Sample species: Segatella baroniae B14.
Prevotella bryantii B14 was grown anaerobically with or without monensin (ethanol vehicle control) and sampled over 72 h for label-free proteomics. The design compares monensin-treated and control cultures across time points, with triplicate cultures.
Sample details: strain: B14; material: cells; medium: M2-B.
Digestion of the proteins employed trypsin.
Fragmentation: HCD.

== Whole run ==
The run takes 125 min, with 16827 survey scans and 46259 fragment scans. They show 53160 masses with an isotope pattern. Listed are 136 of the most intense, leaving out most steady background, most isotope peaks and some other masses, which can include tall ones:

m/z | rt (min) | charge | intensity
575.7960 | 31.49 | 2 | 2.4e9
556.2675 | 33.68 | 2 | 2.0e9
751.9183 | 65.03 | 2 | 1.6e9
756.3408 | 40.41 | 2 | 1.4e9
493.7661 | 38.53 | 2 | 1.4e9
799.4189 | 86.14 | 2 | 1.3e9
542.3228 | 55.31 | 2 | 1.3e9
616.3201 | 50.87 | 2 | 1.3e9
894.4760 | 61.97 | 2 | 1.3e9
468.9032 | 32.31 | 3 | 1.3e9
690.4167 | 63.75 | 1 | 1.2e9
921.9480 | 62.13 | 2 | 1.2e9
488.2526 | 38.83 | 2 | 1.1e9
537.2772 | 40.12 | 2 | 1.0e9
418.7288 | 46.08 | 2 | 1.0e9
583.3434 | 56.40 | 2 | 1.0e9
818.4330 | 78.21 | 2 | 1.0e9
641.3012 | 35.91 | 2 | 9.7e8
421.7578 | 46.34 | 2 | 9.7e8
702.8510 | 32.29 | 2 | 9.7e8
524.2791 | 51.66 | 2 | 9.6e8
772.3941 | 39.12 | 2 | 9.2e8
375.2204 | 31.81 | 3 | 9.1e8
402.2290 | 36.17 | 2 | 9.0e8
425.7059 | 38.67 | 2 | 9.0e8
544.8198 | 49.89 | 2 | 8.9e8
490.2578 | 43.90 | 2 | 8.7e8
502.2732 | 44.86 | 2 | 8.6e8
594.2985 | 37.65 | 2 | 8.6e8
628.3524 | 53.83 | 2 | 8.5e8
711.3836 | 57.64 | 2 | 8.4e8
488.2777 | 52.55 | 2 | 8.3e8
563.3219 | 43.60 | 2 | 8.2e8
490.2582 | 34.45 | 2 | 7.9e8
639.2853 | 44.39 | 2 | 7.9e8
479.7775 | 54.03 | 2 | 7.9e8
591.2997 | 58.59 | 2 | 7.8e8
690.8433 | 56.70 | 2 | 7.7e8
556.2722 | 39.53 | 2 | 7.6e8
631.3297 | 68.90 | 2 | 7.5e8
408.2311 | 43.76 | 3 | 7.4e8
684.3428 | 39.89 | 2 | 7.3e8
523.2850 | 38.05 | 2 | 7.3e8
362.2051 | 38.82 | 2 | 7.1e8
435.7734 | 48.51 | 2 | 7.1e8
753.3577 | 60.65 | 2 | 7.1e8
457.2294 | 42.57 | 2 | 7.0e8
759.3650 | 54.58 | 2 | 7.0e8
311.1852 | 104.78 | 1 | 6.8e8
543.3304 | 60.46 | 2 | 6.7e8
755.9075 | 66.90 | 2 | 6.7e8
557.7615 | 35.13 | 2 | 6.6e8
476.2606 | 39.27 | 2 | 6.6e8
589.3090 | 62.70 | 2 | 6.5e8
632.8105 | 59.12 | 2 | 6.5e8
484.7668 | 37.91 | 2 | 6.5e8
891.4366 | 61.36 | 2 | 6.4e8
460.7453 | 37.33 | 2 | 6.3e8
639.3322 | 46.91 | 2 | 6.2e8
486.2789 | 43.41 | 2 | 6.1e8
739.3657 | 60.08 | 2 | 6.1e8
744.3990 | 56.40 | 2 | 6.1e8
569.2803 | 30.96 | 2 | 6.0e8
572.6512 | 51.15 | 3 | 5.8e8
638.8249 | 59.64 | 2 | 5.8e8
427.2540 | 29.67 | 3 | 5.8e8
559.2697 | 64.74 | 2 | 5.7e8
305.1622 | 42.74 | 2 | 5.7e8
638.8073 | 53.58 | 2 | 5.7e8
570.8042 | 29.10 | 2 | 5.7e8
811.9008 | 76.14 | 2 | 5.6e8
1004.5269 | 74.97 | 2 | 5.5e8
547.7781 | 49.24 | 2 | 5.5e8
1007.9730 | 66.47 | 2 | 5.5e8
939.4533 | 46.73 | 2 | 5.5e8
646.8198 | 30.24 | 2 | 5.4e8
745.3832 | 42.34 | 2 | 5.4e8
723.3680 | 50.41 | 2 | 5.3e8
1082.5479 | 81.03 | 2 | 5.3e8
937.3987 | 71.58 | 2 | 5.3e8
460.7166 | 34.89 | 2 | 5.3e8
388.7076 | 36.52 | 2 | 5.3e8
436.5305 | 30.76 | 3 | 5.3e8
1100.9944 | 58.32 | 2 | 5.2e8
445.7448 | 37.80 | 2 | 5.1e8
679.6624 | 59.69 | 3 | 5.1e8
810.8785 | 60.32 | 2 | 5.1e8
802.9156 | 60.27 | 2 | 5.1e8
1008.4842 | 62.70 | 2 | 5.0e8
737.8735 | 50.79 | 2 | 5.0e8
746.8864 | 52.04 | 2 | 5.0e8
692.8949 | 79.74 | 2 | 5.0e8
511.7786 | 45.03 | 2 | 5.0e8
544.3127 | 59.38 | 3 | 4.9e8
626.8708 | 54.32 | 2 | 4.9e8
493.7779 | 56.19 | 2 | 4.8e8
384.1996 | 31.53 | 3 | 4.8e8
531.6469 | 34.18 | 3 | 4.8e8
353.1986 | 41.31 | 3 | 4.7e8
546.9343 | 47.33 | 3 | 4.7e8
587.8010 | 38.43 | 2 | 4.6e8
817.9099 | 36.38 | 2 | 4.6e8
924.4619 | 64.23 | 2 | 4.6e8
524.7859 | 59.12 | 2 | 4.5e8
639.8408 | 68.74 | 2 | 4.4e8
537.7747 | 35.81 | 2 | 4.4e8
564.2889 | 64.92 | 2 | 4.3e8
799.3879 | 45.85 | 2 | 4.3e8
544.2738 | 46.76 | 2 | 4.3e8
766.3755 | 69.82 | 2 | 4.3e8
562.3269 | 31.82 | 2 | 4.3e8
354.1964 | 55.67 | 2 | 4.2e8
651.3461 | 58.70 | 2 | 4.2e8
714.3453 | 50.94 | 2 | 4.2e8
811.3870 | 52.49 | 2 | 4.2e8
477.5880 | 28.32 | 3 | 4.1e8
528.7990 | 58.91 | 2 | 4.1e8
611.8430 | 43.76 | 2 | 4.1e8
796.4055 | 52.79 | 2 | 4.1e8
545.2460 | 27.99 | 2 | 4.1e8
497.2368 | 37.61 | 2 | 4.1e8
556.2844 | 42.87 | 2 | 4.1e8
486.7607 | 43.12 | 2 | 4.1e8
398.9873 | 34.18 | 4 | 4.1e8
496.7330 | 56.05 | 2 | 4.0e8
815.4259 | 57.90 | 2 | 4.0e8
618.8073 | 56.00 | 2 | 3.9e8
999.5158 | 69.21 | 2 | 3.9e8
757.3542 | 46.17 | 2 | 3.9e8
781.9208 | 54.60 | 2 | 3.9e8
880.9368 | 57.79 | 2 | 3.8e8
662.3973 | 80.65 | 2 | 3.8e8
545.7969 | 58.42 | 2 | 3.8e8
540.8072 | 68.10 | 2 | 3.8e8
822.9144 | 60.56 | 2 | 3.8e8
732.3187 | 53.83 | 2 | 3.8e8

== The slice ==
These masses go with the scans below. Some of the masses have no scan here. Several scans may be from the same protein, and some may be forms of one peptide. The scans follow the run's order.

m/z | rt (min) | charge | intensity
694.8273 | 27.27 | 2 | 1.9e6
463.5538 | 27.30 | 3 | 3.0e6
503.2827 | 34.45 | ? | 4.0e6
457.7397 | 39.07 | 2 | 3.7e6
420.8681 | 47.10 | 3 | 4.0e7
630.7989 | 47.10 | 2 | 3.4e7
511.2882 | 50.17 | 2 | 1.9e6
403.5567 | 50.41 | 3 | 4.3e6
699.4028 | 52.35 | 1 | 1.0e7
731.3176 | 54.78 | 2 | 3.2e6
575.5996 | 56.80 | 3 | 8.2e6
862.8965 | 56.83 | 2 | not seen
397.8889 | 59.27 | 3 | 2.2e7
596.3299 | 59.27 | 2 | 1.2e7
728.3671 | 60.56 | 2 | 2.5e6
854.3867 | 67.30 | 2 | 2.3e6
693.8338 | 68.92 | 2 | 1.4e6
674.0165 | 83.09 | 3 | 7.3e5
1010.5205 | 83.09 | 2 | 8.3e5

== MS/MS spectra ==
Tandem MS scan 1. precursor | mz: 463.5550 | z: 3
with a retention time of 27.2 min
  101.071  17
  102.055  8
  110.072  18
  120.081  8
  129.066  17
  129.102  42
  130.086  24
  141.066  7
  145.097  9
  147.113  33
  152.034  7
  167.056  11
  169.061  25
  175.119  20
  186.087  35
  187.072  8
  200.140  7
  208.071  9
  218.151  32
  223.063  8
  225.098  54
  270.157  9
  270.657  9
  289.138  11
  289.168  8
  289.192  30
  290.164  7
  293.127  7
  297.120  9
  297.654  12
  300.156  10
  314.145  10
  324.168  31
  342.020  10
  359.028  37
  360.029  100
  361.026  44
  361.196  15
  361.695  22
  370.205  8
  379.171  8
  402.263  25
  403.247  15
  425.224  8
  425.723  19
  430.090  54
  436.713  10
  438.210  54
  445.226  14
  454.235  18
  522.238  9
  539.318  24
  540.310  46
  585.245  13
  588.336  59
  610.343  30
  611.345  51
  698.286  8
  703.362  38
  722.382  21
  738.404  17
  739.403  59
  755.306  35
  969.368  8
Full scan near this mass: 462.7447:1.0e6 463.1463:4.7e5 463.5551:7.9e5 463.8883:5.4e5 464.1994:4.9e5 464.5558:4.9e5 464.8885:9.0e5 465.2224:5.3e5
Candidates: {"SHVNM(+15.99)TDGEIAAK": 0.99}
Protein: S-adenosylmethionine synthase (metK, D8DT36, Segatella baroniae)
Interpreted peaks: {"y1 +K": 147.113, "y2 +A": 218.151, "y3++ +A": 145.097, "y6 +GEI": 588.336, "y7 +D": 703.362, "b2 +SH": 225.098, "b3 +V": 324.168, "b4 +N": 438.210, "b5 +M(+15.99)": 585.245, "b5++": 293.127, "y1-H2O": 129.102, "y1-NH3": 130.086, "y2-H2O": 200.140, "b9-H2O": 969.368, "internal GEI": 300.156, "Imm-E": 102.055, "Imm-H": 110.072}

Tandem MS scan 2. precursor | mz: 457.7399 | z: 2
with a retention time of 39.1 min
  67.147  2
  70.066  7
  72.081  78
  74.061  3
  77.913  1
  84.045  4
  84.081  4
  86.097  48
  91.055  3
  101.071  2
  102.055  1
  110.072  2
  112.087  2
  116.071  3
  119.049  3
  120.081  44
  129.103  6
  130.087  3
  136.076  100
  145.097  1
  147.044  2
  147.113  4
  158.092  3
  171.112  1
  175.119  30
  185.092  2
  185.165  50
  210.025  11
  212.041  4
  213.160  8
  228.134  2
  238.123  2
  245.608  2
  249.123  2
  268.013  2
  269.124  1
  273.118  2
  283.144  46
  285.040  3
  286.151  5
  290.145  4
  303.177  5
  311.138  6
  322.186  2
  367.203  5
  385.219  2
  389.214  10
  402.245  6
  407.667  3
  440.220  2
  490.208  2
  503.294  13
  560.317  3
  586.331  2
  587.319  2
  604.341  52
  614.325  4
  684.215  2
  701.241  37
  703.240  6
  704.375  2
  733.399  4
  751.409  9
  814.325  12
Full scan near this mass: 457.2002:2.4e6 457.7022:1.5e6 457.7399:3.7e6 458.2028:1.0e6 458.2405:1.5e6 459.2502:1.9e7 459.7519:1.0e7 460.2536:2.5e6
Candidates: {"YFTTVQR": 0.99}
Protein: Uncharacterized protein (PBR_0435, D8DUF5, Segatella baroniae)
Interpreted peaks: {"y1 +R": 175.119, "y2 +Q": 303.177, "y3 +V": 402.245, "y4 +T": 503.294, "y5 +T": 604.341, "y6 +F": 751.409, "b2 +YF": 311.138, "y1-NH3": 158.092, "y2-NH3": 286.151, "y3-NH3": 385.219, "y5-H2O": 586.331, "y5-NH3": 587.319, "y6-H2O": 733.399, "y6-H2O++": 367.203, "a2": 283.144, "internal VQ": 228.134, "internal FT": 249.123, "Imm-V": 72.081, "Imm-T": 74.061, "Imm-Q-NH3": 84.045, "Imm-Q": 101.071, "Imm-R-NH3": 112.087, "Imm-F": 120.081, "Imm-Y": 136.076}

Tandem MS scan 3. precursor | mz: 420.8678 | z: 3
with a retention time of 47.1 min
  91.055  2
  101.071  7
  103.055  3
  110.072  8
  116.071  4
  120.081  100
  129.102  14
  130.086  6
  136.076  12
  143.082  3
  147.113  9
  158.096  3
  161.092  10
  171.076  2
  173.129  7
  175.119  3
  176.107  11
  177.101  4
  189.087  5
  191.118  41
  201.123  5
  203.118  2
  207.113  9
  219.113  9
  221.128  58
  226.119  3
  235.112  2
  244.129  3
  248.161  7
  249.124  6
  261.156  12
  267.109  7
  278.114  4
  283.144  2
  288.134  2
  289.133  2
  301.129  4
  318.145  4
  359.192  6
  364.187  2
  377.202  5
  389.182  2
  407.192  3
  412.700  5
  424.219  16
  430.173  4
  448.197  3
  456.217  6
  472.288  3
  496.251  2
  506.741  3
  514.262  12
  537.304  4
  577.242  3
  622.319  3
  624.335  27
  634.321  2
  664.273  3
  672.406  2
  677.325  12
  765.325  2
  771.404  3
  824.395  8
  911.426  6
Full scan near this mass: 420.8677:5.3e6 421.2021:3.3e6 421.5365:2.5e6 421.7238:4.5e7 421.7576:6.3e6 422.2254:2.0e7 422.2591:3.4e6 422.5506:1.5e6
Candidates: {"TFTSFYHETK": 0.99}
Protein: S-adenosylmethionine synthase (metK, D8DT36, Segatella baroniae)
Interpreted peaks: {"y1 +K": 147.113, "y2 +T": 248.161, "y3 +E": 377.202, "y4 +H": 514.262, "y5 +Y": 677.325, "y6 +F": 824.395, "y6++": 412.700, "y7 +S": 911.426, "y7++": 456.217, "y8++ +T": 506.741, "b2 +TF": 249.124, "y1-H2O": 129.102, "y1-NH3": 130.086, "y2-NH3++": 116.071, "y3-H2O": 359.192, "y4-H2O": 496.251, "a2": 221.128, "internal TS-CO": 161.092, "internal TS-H2O": 171.076, "internal TS": 189.087, "internal HE": 267.109, "internal YH": 301.129, "internal YHE": 430.173, "internal FYH": 448.197, "internal FYHE": 577.242, "Imm-H": 110.072, "Imm-F": 120.081, "Imm-Y": 136.076}
Probably co-isolated: AFSIYNK, charge 2, m/z 421.72; its peaks: b2 219.113, y2 261.156, y3 424.219, y4 537.304, y5 624.335, y6 771.404

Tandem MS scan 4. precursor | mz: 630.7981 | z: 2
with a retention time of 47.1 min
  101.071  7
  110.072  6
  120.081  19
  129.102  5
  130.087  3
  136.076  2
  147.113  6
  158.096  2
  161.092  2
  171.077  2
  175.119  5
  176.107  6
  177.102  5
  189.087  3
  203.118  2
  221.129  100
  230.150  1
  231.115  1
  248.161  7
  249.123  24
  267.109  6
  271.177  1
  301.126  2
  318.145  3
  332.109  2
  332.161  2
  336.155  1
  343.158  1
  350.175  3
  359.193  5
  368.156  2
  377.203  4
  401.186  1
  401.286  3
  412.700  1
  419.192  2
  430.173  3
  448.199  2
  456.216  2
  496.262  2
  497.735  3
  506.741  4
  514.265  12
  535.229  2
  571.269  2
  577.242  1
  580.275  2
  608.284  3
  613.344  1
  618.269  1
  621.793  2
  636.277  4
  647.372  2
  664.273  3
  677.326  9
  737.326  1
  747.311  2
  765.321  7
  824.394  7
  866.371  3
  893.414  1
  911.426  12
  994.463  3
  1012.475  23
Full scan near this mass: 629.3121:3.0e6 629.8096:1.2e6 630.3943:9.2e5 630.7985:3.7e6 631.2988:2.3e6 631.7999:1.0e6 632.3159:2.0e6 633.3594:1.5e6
Same neutral mass as scan 3, at another charge and at about the same time. Shared peaks include scan 3's y3, y4, y5, y6, y6++, y7, y7++ and y8++.
Candidates: {"TFTSFYHETK": 0.99}
Protein: S-adenosylmethionine synthase (metK, D8DT36, Segatella baroniae)
Interpreted peaks: {"y1 +K": 147.113, "y2 +T": 248.161, "y3 +E": 377.203, "y4 +H": 514.265, "y5 +Y": 677.326, "y6 +F": 824.394, "y6++": 412.700, "y7 +S": 911.426, "y7++": 456.216, "y8 +T": 1012.475, "y8++": 506.741, "y9++ +F": 580.275, "b2 +TF": 249.123, "b3 +T": 350.175, "y1-H2O": 129.102, "y1-NH3": 130.087, "y2-H2O": 230.150, "y3-H2O": 359.193, "y7-H2O": 893.414, "y8-H2O": 994.463, "y8-H2O++": 497.735, "y9-H2O++": 571.269, "b2-H2O": 231.115, "b3-H2O": 332.161, "b4-H2O": 419.192, "a2": 221.129, "precursor-H2O++": 621.793, "internal TS-CO": 161.092, "internal TS-H2O": 171.077, "internal TS": 189.087, "internal HE": 267.109, "internal FTS-H2O": 318.145, "internal FTS": 336.155, "internal HET": 368.156, "internal YHE": 430.173, "internal FYH": 448.199, "internal SFYH": 535.229, "internal FYHE": 577.242, "Imm-H": 110.072, "Imm-F": 120.081, "Imm-Y": 136.076}

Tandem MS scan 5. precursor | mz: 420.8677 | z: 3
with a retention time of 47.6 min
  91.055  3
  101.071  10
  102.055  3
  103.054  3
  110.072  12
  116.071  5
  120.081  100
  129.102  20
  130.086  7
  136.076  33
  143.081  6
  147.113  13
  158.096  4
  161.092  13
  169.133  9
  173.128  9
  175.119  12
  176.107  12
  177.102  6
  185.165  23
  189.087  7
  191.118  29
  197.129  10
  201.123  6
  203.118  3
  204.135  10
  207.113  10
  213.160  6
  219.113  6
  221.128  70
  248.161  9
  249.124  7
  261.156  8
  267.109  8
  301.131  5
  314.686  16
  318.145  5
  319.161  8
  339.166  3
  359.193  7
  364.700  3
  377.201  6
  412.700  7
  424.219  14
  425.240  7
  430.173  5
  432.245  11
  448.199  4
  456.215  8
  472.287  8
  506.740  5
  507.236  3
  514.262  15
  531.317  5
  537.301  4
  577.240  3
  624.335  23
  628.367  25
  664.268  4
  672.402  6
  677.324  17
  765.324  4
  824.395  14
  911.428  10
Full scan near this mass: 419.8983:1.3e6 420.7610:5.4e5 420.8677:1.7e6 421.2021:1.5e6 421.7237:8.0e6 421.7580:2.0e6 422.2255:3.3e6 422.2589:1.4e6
The same precursor as scan 3. Shared peaks include that scan's y3, y4, y5, y6, y6++, y7, y7++ and y8++.
Candidates: {"TFTSFYHETK": 0.99}
Protein: S-adenosylmethionine synthase (metK, D8DT36, Segatella baroniae)
Interpreted peaks: {"y1 +K": 147.113, "y2 +T": 248.161, "y3 +E": 377.201, "y4 +H": 514.262, "y5 +Y": 677.324, "y5++": 339.166, "y6 +F": 824.395, "y6++": 412.700, "y7 +S": 911.428, "y7++": 456.215, "y8++ +T": 506.740, "b2 +TF": 249.124, "y1-H2O": 129.102, "y1-NH3": 130.086, "y2-NH3++": 116.071, "y3-H2O": 359.193, "a2": 221.128, "internal TS-CO": 161.092, "internal TS": 189.087, "internal HE": 267.109, "internal YH": 301.131, "internal YHE": 430.173, "internal FYH": 448.199, "internal FYHE": 577.240, "Imm-E": 102.055, "Imm-H": 110.072, "Imm-F": 120.081, "Imm-Y": 136.076}

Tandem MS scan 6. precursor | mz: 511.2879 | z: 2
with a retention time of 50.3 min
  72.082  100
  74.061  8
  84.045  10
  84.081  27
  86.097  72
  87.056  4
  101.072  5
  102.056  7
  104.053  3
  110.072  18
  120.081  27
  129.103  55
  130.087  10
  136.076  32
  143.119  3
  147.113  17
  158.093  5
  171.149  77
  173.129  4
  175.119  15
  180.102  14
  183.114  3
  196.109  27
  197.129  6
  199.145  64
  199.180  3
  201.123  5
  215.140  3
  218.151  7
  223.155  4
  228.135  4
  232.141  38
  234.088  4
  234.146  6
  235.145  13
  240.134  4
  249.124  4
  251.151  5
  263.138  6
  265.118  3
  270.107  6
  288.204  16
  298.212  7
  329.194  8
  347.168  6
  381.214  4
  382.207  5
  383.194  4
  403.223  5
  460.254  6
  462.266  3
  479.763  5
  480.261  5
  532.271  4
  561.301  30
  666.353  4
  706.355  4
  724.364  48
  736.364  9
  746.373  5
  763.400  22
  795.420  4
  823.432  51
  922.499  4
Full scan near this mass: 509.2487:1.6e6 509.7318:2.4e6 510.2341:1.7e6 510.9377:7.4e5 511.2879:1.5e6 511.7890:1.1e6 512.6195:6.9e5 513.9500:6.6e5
Candidates: {"VVVYTIDGR": 0.99}
Protein: Uncharacterized protein (PBR_0435, D8DUF5, Segatella baroniae)
Interpreted peaks: {"y1 +R": 175.119, "y2 +G": 232.141, "y3 +D": 347.168, "y4 +I": 460.254, "y5 +T": 561.301, "y6 +Y": 724.364, "y7 +V": 823.432, "y8 +V": 922.499, "b2 +VV": 199.145, "b3 +V": 298.212, "y1-NH3": 158.093, "y6-H2O": 706.355, "a2": 171.149, "internal TI-H2O": 197.129, "internal TI": 215.140, "internal VY-CO": 235.145, "internal VY": 263.138, "internal YT": 265.118, "Imm-V": 72.082, "Imm-T": 74.061, "Imm-L/I": 86.097, "Imm-Y": 136.076}

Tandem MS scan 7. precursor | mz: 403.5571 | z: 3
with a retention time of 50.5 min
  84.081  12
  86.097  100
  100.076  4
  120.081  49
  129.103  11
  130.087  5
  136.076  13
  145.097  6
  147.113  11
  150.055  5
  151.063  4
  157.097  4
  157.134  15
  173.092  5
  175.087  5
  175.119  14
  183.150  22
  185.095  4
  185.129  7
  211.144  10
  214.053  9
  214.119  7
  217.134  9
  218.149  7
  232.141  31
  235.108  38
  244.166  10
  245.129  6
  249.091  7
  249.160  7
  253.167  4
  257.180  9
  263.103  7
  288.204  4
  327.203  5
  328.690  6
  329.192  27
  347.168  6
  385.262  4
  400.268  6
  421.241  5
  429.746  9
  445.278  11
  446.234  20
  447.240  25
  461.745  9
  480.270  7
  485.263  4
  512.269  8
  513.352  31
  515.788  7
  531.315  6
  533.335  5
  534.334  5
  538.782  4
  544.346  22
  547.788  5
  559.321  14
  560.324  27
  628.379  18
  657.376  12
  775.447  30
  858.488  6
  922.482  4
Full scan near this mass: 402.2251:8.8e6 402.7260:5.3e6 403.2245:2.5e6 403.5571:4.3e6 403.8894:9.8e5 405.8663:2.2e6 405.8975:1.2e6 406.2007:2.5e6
Candidates: {"IATM(+15.99)FDLRPK via the M+1 peak": 0.99}
Protein: S-adenosylmethionine synthase (metK, D8DT36, Segatella baroniae)
Interpreted peaks: {"y1 +K": 147.113, "y2 +P": 244.166, "y3 +R": 400.268, "y4 +L": 513.352, "y4++": 257.180, "y5 +D": 628.379, "y6 +F": 775.447, "y7 +M(+15.99)": 922.482, "y7++": 461.745, "y8++ +T": 512.269, "y9++ +A": 547.788, "b2 +IA": 185.129, "y1-H2O": 129.103, "y1-NH3": 130.087, "y7-CH4SO": 858.488, "y7-CH4SO++": 429.746, "y8-CH4SO++": 480.270, "y9-CH4SO++": 515.788, "y9-H2O++": 538.782, "a2": 157.134, "Imm-K-NH3": 84.081, "Imm-L/I": 86.097, "Imm-F": 120.081}

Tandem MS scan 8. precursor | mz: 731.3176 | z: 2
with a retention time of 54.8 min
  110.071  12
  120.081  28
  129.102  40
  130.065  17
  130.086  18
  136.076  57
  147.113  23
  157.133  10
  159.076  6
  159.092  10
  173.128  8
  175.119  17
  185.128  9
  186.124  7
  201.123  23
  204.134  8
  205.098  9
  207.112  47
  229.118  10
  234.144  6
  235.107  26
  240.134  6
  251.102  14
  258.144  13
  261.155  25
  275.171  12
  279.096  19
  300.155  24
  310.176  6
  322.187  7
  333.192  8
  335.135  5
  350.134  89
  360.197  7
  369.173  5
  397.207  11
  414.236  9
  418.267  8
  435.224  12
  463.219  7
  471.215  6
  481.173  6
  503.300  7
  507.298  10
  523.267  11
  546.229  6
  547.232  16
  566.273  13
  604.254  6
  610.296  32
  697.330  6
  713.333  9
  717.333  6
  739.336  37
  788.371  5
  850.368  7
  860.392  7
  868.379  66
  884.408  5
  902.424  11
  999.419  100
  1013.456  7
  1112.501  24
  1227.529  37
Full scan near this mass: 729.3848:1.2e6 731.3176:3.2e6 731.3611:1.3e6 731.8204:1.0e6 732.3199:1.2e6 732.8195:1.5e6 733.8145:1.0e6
Candidates: {"AYDIMEESYANR": 0.99}
Protein: Phosphoheptose isomerase (PBR_0265, D8E0E5, Segatella baroniae)
Interpreted peaks: {"y1 +R": 175.119, "y3 +AN": 360.197, "y4 +Y": 523.267, "y5 +S": 610.296, "y6 +E": 739.336, "y7 +E": 868.379, "y8 +M": 999.419, "y9 +I": 1112.501, "y10 +D": 1227.529, "b2 +AY": 235.107, "b3 +D": 350.134, "b4 +I": 463.219, "y7-H2O": 850.368, "a2": 207.112, "a4": 435.224, "internal DI-CO": 201.123, "internal DI": 229.118, "internal SY": 251.102, "internal YD": 279.096, "Imm-Y": 136.076}

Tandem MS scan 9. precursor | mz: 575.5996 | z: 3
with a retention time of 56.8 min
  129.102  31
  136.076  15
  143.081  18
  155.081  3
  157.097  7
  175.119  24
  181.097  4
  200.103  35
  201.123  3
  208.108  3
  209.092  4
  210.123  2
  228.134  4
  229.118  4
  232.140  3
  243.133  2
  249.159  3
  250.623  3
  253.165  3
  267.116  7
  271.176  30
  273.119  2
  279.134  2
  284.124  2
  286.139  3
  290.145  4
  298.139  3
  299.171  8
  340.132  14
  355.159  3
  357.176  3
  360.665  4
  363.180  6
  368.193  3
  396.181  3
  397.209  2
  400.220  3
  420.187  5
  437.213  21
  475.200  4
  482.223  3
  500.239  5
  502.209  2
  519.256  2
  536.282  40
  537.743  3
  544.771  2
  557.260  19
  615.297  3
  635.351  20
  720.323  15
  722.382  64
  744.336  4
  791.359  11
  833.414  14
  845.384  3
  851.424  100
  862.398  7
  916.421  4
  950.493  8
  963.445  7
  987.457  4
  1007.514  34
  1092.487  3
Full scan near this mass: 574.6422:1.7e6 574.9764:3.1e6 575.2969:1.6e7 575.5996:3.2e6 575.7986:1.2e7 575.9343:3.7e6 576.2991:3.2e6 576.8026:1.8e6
Candidates: {"QPMYLETAAYGHMGR": 0.99}
Protein: S-adenosylmethionine synthase (metK, D8DT36, Segatella baroniae)
Interpreted peaks: {"y1 +R": 175.119, "y2 +G": 232.140, "y3 +M": 363.180, "y4 +H": 500.239, "y4++": 250.623, "y5 +G": 557.260, "y5++": 279.134, "y6 +Y": 720.323, "y6++": 360.665, "y7 +A": 791.359, "y7++": 396.181, "y8 +A": 862.398, "y9 +T": 963.445, "y9++": 482.223, "y10 +E": 1092.487, "y10-H2O++": 537.743, "b2-H2O": 208.108, "b2-NH3": 209.092, "b3-NH3": 340.132, "b4-H2O": 502.209, "b5-H2O": 615.297, "b6-H2O": 744.336, "b7-H2O": 845.384, "b8-H2O": 916.421, "b9-H2O": 987.457, "Imm-Y": 136.076}
Probably co-isolated: AAGVESVVFDR, charge 2, m/z 575.30; its peaks: b2 143.081, b3 200.103, y2 290.145, b4 299.171, y3 437.213, y4 536.282, y5 635.351, y6 722.382, y7 851.424, y8 950.493, y9 1007.514

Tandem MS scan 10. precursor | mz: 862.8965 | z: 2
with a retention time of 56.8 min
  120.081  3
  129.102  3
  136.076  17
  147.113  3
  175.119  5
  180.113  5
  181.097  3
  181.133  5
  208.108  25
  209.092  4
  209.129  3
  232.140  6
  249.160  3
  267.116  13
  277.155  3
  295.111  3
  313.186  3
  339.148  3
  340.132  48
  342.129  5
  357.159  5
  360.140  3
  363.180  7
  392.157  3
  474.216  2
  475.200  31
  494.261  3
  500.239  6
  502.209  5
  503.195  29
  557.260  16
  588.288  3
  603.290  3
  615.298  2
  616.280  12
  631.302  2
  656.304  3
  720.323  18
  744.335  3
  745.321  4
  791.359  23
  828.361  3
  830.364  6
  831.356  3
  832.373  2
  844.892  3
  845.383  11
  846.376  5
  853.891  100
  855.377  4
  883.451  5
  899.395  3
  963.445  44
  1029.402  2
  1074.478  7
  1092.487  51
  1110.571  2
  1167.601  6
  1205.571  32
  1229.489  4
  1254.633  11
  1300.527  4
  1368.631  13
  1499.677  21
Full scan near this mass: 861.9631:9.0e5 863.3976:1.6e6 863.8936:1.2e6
The same neutral mass as scan 9, in a different charge state and at about the same time. Recurring here: that scan's y2, y3, y4, y5, y6, y7, y9 and y10.
Candidates: {"QPMYLETAAYGHMGR": 0.99}
Protein: S-adenosylmethionine synthase (metK, D8DT36, Segatella baroniae)
Interpreted peaks: {"y1 +R": 175.119, "y2 +G": 232.140, "y3 +M": 363.180, "y4 +H": 500.239, "y5 +G": 557.260, "y6 +Y": 720.323, "y7 +A": 791.359, "y9 +TA": 963.445, "y10 +E": 1092.487, "y11 +L": 1205.571, "y11++": 603.290, "y12 +Y": 1368.631, "y13 +M": 1499.677, "b3 +QPM": 357.159, "y10-H2O": 1074.478, "b2-H2O": 208.108, "b2-NH3": 209.092, "b3-H2O": 339.148, "b3-NH3": 340.132, "b4-H2O": 502.209, "b4-NH3": 503.195, "b5-H2O": 615.298, "b5-NH3": 616.280, "b6-H2O": 744.335, "b6-NH3": 745.321, "b7-H2O": 845.383, "b7-NH3": 846.376, "precursor-H2O++": 853.891, "internal YL-CO": 249.160, "internal MY-CO": 267.116, "internal YL": 277.155, "internal MY": 295.111, "Imm-Y": 136.076}

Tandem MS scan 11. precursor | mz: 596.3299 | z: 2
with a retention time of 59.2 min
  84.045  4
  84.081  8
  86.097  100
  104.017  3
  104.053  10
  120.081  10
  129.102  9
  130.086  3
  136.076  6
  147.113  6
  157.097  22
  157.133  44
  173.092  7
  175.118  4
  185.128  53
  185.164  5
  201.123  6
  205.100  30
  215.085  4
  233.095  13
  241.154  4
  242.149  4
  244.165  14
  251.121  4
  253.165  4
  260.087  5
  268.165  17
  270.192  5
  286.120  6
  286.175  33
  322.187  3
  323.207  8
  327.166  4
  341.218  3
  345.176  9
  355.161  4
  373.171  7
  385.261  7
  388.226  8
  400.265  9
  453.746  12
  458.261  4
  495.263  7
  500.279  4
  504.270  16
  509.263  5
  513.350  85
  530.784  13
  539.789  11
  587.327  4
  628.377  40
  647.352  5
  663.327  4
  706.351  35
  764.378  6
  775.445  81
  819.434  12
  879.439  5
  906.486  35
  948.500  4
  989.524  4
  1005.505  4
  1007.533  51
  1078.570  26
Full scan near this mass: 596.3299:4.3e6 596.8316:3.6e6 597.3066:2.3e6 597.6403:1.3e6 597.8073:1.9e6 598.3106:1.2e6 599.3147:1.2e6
Candidates: {"IATMFDLRPK": 0.99}
Protein: S-adenosylmethionine synthase (metK, D8DT36, Segatella baroniae)
Interpreted peaks: {"y1 +K": 147.113, "y2 +P": 244.165, "y3 +R": 400.265, "y4 +L": 513.350, "y5 +D": 628.377, "y6 +F": 775.445, "y6++": 388.226, "y7 +M": 906.486, "y7++": 453.746, "y8 +T": 1007.533, "y8++": 504.270, "y9 +A": 1078.570, "y9++": 539.789, "b2 +IA": 185.128, "b3 +T": 286.175, "b8": 948.500, "y1-H2O": 129.102, "y1-NH3": 130.086, "y8-H2O": 989.524, "y8-H2O++": 495.263, "y9-H2O++": 530.784, "b3-H2O": 268.165, "a2": 157.133, "precursor-H2O++": 587.327, "internal AT": 173.092, "internal TM-CO": 205.100, "internal TM-H2O": 215.085, "internal TM": 233.095, "internal LR": 270.192, "Imm-K-NH3": 84.081, "Imm-L/I": 86.097, "Imm-M": 104.053, "Imm-F": 120.081}

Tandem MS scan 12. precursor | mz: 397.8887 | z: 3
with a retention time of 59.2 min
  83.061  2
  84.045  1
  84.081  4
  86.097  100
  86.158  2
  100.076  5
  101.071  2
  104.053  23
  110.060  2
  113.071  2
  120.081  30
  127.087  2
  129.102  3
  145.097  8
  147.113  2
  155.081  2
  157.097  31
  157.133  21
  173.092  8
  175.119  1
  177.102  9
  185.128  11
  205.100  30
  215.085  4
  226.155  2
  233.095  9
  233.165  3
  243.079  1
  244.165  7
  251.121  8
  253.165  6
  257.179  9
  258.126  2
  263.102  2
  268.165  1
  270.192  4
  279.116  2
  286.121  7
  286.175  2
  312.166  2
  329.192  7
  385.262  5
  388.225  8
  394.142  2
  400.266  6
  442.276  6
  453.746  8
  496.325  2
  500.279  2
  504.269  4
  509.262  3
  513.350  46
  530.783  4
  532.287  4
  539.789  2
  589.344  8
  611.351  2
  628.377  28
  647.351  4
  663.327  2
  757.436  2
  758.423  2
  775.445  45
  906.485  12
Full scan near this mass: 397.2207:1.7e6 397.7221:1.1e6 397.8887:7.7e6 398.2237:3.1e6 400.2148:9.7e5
Same neutral mass as scan 11, at another charge and at about the same time. Recurring here: that scan's y4, y5, y6, y6++, y7, y7++, y8++ and y9++.
Candidates: {"IATMFDLRPK": 0.99}
Protein: S-adenosylmethionine synthase (metK, D8DT36, Segatella baroniae)
Interpreted peaks: {"y1 +K": 147.113, "y2 +P": 244.165, "y3 +R": 400.266, "y4 +L": 513.350, "y4++": 257.179, "y5 +D": 628.377, "y6 +F": 775.445, "y6++": 388.225, "y7 +M": 906.485, "y7++": 453.746, "y8++ +T": 504.269, "y9++ +A": 539.789, "b2 +IA": 185.128, "b3 +T": 286.175, "y1-H2O": 129.102, "y2-H2O": 226.155, "y4-NH3": 496.325, "y5-NH3": 611.351, "y6-H2O": 757.436, "y6-NH3": 758.423, "y9-H2O++": 530.783, "b3-H2O": 268.165, "a2": 157.133, "internal AT-CO": 145.097, "internal AT-H2O": 155.081, "internal AT": 173.092, "internal TM-CO": 205.100, "internal TM-H2O": 215.085, "internal TM": 233.095, "internal MF-CO": 251.121, "internal FD": 263.102, "internal LR": 270.192, "internal MF": 279.116, "internal MFD": 394.142, "internal FDLR": 532.287, "Imm-K-NH3": 84.081, "Imm-L/I": 86.097, "Imm-M": 104.053, "Imm-F": 120.081}

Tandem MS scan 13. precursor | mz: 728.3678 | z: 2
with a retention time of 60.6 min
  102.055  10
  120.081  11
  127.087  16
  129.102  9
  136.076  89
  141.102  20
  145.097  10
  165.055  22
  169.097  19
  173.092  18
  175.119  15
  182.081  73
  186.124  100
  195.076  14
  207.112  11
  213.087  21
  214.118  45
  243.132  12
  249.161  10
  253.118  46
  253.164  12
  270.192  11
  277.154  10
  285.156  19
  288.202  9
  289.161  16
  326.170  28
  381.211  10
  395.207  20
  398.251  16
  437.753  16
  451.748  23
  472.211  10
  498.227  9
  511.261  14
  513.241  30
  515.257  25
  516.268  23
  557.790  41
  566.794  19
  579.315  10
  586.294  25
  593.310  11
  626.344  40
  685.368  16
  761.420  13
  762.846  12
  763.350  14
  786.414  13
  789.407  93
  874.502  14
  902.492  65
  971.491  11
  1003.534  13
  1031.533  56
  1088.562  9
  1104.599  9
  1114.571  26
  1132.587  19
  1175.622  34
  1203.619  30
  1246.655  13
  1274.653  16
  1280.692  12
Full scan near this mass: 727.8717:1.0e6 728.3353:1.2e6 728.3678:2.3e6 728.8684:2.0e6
Candidates: {"LRQPMYLETAAY": 0.99}
Protein: S-adenosylmethionine synthase (metK, D8DT36, Segatella baroniae)
Interpreted peaks: {"y1 +Y": 182.081, "y2 +A": 253.118, "b2 +LR": 270.192, "b3 +Q": 398.251, "b5 +PM": 626.344, "b6 +Y": 789.407, "b6++": 395.207, "b7 +L": 902.492, "b7++": 451.748, "b8 +E": 1031.533, "b8++": 516.268, "b9 +T": 1132.587, "b9++": 566.794, "b10 +A": 1203.619, "b11 +A": 1274.653, "b2-NH3": 253.164, "b9-H2O": 1114.571, "b9-H2O++": 557.790, "b10-H2O++": 593.310, "a8": 1003.534, "a10": 1175.622, "a11": 1246.655, "internal TA-CO": 145.097, "internal TA": 173.092, "internal LE": 243.132, "internal YL-CO": 249.161, "internal YL": 277.154, "Imm-E": 102.055, "Imm-Y": 136.076}

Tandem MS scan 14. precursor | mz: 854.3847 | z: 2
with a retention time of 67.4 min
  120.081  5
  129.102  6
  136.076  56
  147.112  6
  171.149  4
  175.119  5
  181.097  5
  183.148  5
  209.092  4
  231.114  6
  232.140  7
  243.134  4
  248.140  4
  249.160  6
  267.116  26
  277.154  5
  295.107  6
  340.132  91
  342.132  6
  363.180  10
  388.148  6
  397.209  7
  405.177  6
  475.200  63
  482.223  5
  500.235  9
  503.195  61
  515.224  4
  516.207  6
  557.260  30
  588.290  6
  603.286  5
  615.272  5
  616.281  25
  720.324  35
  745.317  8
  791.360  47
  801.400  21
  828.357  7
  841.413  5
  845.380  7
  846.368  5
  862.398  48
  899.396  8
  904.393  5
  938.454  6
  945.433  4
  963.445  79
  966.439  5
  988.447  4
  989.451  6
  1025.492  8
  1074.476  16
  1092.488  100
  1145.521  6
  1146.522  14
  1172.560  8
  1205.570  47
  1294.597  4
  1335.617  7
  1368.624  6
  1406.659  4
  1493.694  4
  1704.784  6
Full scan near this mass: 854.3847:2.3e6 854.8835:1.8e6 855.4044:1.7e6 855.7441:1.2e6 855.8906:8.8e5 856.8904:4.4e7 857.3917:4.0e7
Against scan 9, this peptide measures about 17.02 Da lighter. Shared peaks include scan 9's y4, y5, y6, y7, y8, y9, y9++ and y10.
Candidates: {"(-17.03)-QPMYLETAAYGHMGR": 0.99}
Protein: S-adenosylmethionine synthase (metK, D8DT36, Segatella baroniae)
Interpreted peaks: {"y1 +R": 175.119, "y2 +G": 232.140, "y3 +M": 363.180, "y4 +H": 500.235, "y5 +G": 557.260, "y6 +Y": 720.324, "y7 +A": 791.360, "y8 +A": 862.398, "y9 +T": 963.445, "y9++": 482.223, "y10 +E": 1092.488, "y11 +L": 1205.570, "y11++": 603.286, "y12 +Y": 1368.624, "b2 +(-17.03)-QP": 209.092, "b3 +M": 340.132, "b4 +Y": 503.195, "b5 +L": 616.281, "b6 +E": 745.317, "b7 +T": 846.368, "b9 +AA": 988.447, "y9-H2O": 945.433, "y10-H2O": 1074.476, "b7-H2O": 828.357, "b8-H2O": 899.396, "a2": 181.097, "a4": 475.200, "precursor-H2O++": 845.380, "internal LE": 243.134, "internal YL-CO": 249.160, "internal YL": 277.154, "Imm-Y": 136.076}

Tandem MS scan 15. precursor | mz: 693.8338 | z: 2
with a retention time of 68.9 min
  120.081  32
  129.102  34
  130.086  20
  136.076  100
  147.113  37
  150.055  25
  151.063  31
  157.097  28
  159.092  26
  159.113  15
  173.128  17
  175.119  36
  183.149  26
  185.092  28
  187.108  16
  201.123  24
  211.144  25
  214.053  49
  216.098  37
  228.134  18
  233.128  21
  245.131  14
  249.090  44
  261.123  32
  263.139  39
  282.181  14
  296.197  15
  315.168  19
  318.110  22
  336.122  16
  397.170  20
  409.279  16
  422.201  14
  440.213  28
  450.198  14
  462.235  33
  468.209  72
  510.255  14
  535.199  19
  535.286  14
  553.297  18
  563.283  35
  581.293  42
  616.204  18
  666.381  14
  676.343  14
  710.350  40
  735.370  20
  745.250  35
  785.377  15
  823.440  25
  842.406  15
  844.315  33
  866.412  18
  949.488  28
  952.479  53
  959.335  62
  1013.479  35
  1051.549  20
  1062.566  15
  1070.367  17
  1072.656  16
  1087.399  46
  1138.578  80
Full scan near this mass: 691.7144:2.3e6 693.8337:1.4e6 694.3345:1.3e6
Candidates: {"TM(+15.99)SVELFTWEK": 0.99}
Protein: S-adenosylmethionine synthase (metK, D8DT36, Segatella baroniae)
Interpreted peaks: {"y1 +K": 147.113, "y3 +WE": 462.235, "y4 +T": 563.283, "y5 +F": 710.350, "y6 +L": 823.440, "y7 +E": 952.479, "y8 +V": 1051.549, "y9 +S": 1138.578, "b2 +TM(+15.99)": 249.090, "b3 +S": 336.122, "y1-H2O": 129.102, "y1-NH3": 130.086, "b2-CH4SO": 185.092, "b3-H2O": 318.110, "Imm-F": 120.081, "Imm-W": 159.092}

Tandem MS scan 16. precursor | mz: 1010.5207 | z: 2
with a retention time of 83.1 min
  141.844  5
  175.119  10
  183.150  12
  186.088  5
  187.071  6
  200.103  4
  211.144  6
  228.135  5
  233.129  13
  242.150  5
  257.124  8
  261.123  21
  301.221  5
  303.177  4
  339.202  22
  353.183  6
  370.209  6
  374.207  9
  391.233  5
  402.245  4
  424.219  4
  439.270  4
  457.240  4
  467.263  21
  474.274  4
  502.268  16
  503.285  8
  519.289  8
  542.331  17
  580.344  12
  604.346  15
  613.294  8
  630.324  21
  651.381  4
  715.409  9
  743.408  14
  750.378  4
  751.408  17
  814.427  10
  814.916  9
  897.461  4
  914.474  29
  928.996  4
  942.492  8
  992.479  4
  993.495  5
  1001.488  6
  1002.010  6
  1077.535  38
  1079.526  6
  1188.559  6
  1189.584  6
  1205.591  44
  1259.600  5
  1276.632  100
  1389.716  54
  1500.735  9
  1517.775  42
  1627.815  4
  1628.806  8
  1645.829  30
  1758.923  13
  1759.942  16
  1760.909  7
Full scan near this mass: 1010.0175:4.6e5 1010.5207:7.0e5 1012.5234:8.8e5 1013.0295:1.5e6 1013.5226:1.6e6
Candidates: {"YPIQQIAQYYFTTVQR via the M+1 peak": 0.99}
Protein: Uncharacterized protein (PBR_0435, D8DUF5, Segatella baroniae)
Interpreted peaks: {"y1 +R": 175.119, "y2 +Q": 303.177, "y3 +V": 402.245, "y5 +TT": 604.346, "y6 +F": 751.408, "y7 +Y": 914.474, "y8 +Y": 1077.535, "y9 +Q": 1205.591, "y10 +A": 1276.632, "y11 +I": 1389.716, "y12 +Q": 1517.775, "y13 +Q": 1645.829, "y14 +I": 1758.923, "b2 +YP": 261.123, "b3 +I": 374.207, "b4 +Q": 502.268, "b5 +Q": 630.324, "b6 +I": 743.408, "y9-NH3": 1188.559, "y10-NH3": 1259.600, "y12-NH3": 1500.735, "y12-H2O++": 750.378, "y13-H2O": 1627.815, "y13-NH3": 1628.806, "b5-NH3": 613.294, "a2": 233.129, "a4": 474.274, "a6": 715.409, "internal PI-CO": 183.150, "internal AQ": 200.103, "internal PI": 211.144, "internal VQ": 228.135, "internal IQ": 242.150, "internal QQ": 257.124, "internal PIQ": 339.202, "internal IQQ": 370.209, "internal PIQQ": 467.263, "internal PIQQI": 580.344, "internal PIQQIA": 651.381}

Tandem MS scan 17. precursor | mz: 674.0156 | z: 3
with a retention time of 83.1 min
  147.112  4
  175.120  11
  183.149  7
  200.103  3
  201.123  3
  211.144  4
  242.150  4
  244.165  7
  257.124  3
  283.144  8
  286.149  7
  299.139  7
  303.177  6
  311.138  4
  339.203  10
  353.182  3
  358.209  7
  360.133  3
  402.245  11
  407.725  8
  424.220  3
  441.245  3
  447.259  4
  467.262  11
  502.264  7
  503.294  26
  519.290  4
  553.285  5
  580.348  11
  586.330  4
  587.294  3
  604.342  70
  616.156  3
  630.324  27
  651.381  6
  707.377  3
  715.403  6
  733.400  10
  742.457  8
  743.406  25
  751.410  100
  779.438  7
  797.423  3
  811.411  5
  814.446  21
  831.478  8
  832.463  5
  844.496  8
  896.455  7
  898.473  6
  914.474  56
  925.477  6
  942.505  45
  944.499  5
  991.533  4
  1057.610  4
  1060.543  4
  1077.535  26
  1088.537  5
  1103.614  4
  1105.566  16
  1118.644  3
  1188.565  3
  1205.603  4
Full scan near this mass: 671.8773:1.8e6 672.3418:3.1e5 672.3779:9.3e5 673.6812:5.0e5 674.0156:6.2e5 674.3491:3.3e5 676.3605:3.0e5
Candidates: {"YPIQQIAQYYFTTVQR via the M+1 peak": 0.99}
Protein: Uncharacterized protein (PBR_0435, D8DUF5, Segatella baroniae)
Interpreted peaks: {"y1 +R": 175.120, "y2 +Q": 303.177, "y3 +V": 402.245, "y4 +T": 503.294, "y5 +T": 604.342, "y6 +F": 751.410, "y7 +Y": 914.474, "y8 +Y": 1077.535, "y9 +Q": 1205.603, "b4": 502.264, "b5 +Q": 630.324, "b6 +I": 743.406, "b7 +A": 814.446, "b8 +Q": 942.505, "b9 +Y": 1105.566, "y2-NH3": 286.149, "y5-H2O": 586.330, "y6-H2O": 733.400, "y7-H2O": 896.455, "y9-NH3": 1188.565, "b7-NH3": 797.423, "b8-NH3": 925.477, "b9-NH3": 1088.537, "internal PI-CO": 183.149, "internal AQ": 200.103, "internal TV": 201.123, "internal PI": 211.144, "internal IQ": 242.150, "internal QQ": 257.124, "internal YF-CO": 283.144, "internal YF": 311.138, "internal PIQ": 339.203, "internal QQIA": 441.245, "internal PIQQ": 467.262, "internal PIQQI": 580.348, "internal PIQQIA": 651.381}

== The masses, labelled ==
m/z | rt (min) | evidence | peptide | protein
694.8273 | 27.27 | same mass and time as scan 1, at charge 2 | SHVNM(+15.99)TDGEIAAK | metK
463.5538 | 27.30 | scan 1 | SHVNM(+15.99)TDGEIAAK | metK
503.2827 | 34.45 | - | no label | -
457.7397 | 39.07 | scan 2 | YFTTVQR | Uncharacterized protein (D8DUF5)
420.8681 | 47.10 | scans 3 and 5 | TFTSFYHETK | metK
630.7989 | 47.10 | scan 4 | TFTSFYHETK | metK
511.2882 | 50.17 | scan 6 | VVVYTIDGR | Uncharacterized protein (D8DUF5)
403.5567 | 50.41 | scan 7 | IATM(+15.99)FDLRPK via the M+1 peak | metK
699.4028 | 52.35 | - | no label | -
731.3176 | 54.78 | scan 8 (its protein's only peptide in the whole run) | AYDIMEESYANR | Phosphoheptose isomerase (D8E0E5) (rests on one peptide)
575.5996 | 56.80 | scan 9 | QPMYLETAAYGHMGR | metK
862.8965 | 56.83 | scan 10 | QPMYLETAAYGHMGR | metK
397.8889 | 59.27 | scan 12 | IATMFDLRPK | metK
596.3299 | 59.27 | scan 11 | IATMFDLRPK | metK
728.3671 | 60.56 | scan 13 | LRQPMYLETAAY | metK
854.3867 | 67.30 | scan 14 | (-17.03)-QPMYLETAAYGHMGR | metK
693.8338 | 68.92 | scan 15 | TM(+15.99)SVELFTWEK | metK
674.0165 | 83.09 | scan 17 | YPIQQIAQYYFTTVQR via the M+1 peak | Uncharacterized protein (D8DUF5)
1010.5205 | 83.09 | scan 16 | YPIQQIAQYYFTTVQR via the M+1 peak | Uncharacterized protein (D8DUF5)

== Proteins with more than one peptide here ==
- Scans 1, 3, 4, 5, 7, 9, 10, 11, 12, 13, 14 and 15: 6 peptides of S-adenosylmethionine synthase (metK, D8DT36, Segatella baroniae). These scans cover residues 331-353, 361-377 and 385-405 of its 418 residues.
- Scans 2, 6, 16 and 17: 3 peptides of Uncharacterized protein (PBR_0435, D8DUF5, Segatella baroniae). These scans cover residues 67-82 and 120-128 of its 167 residues.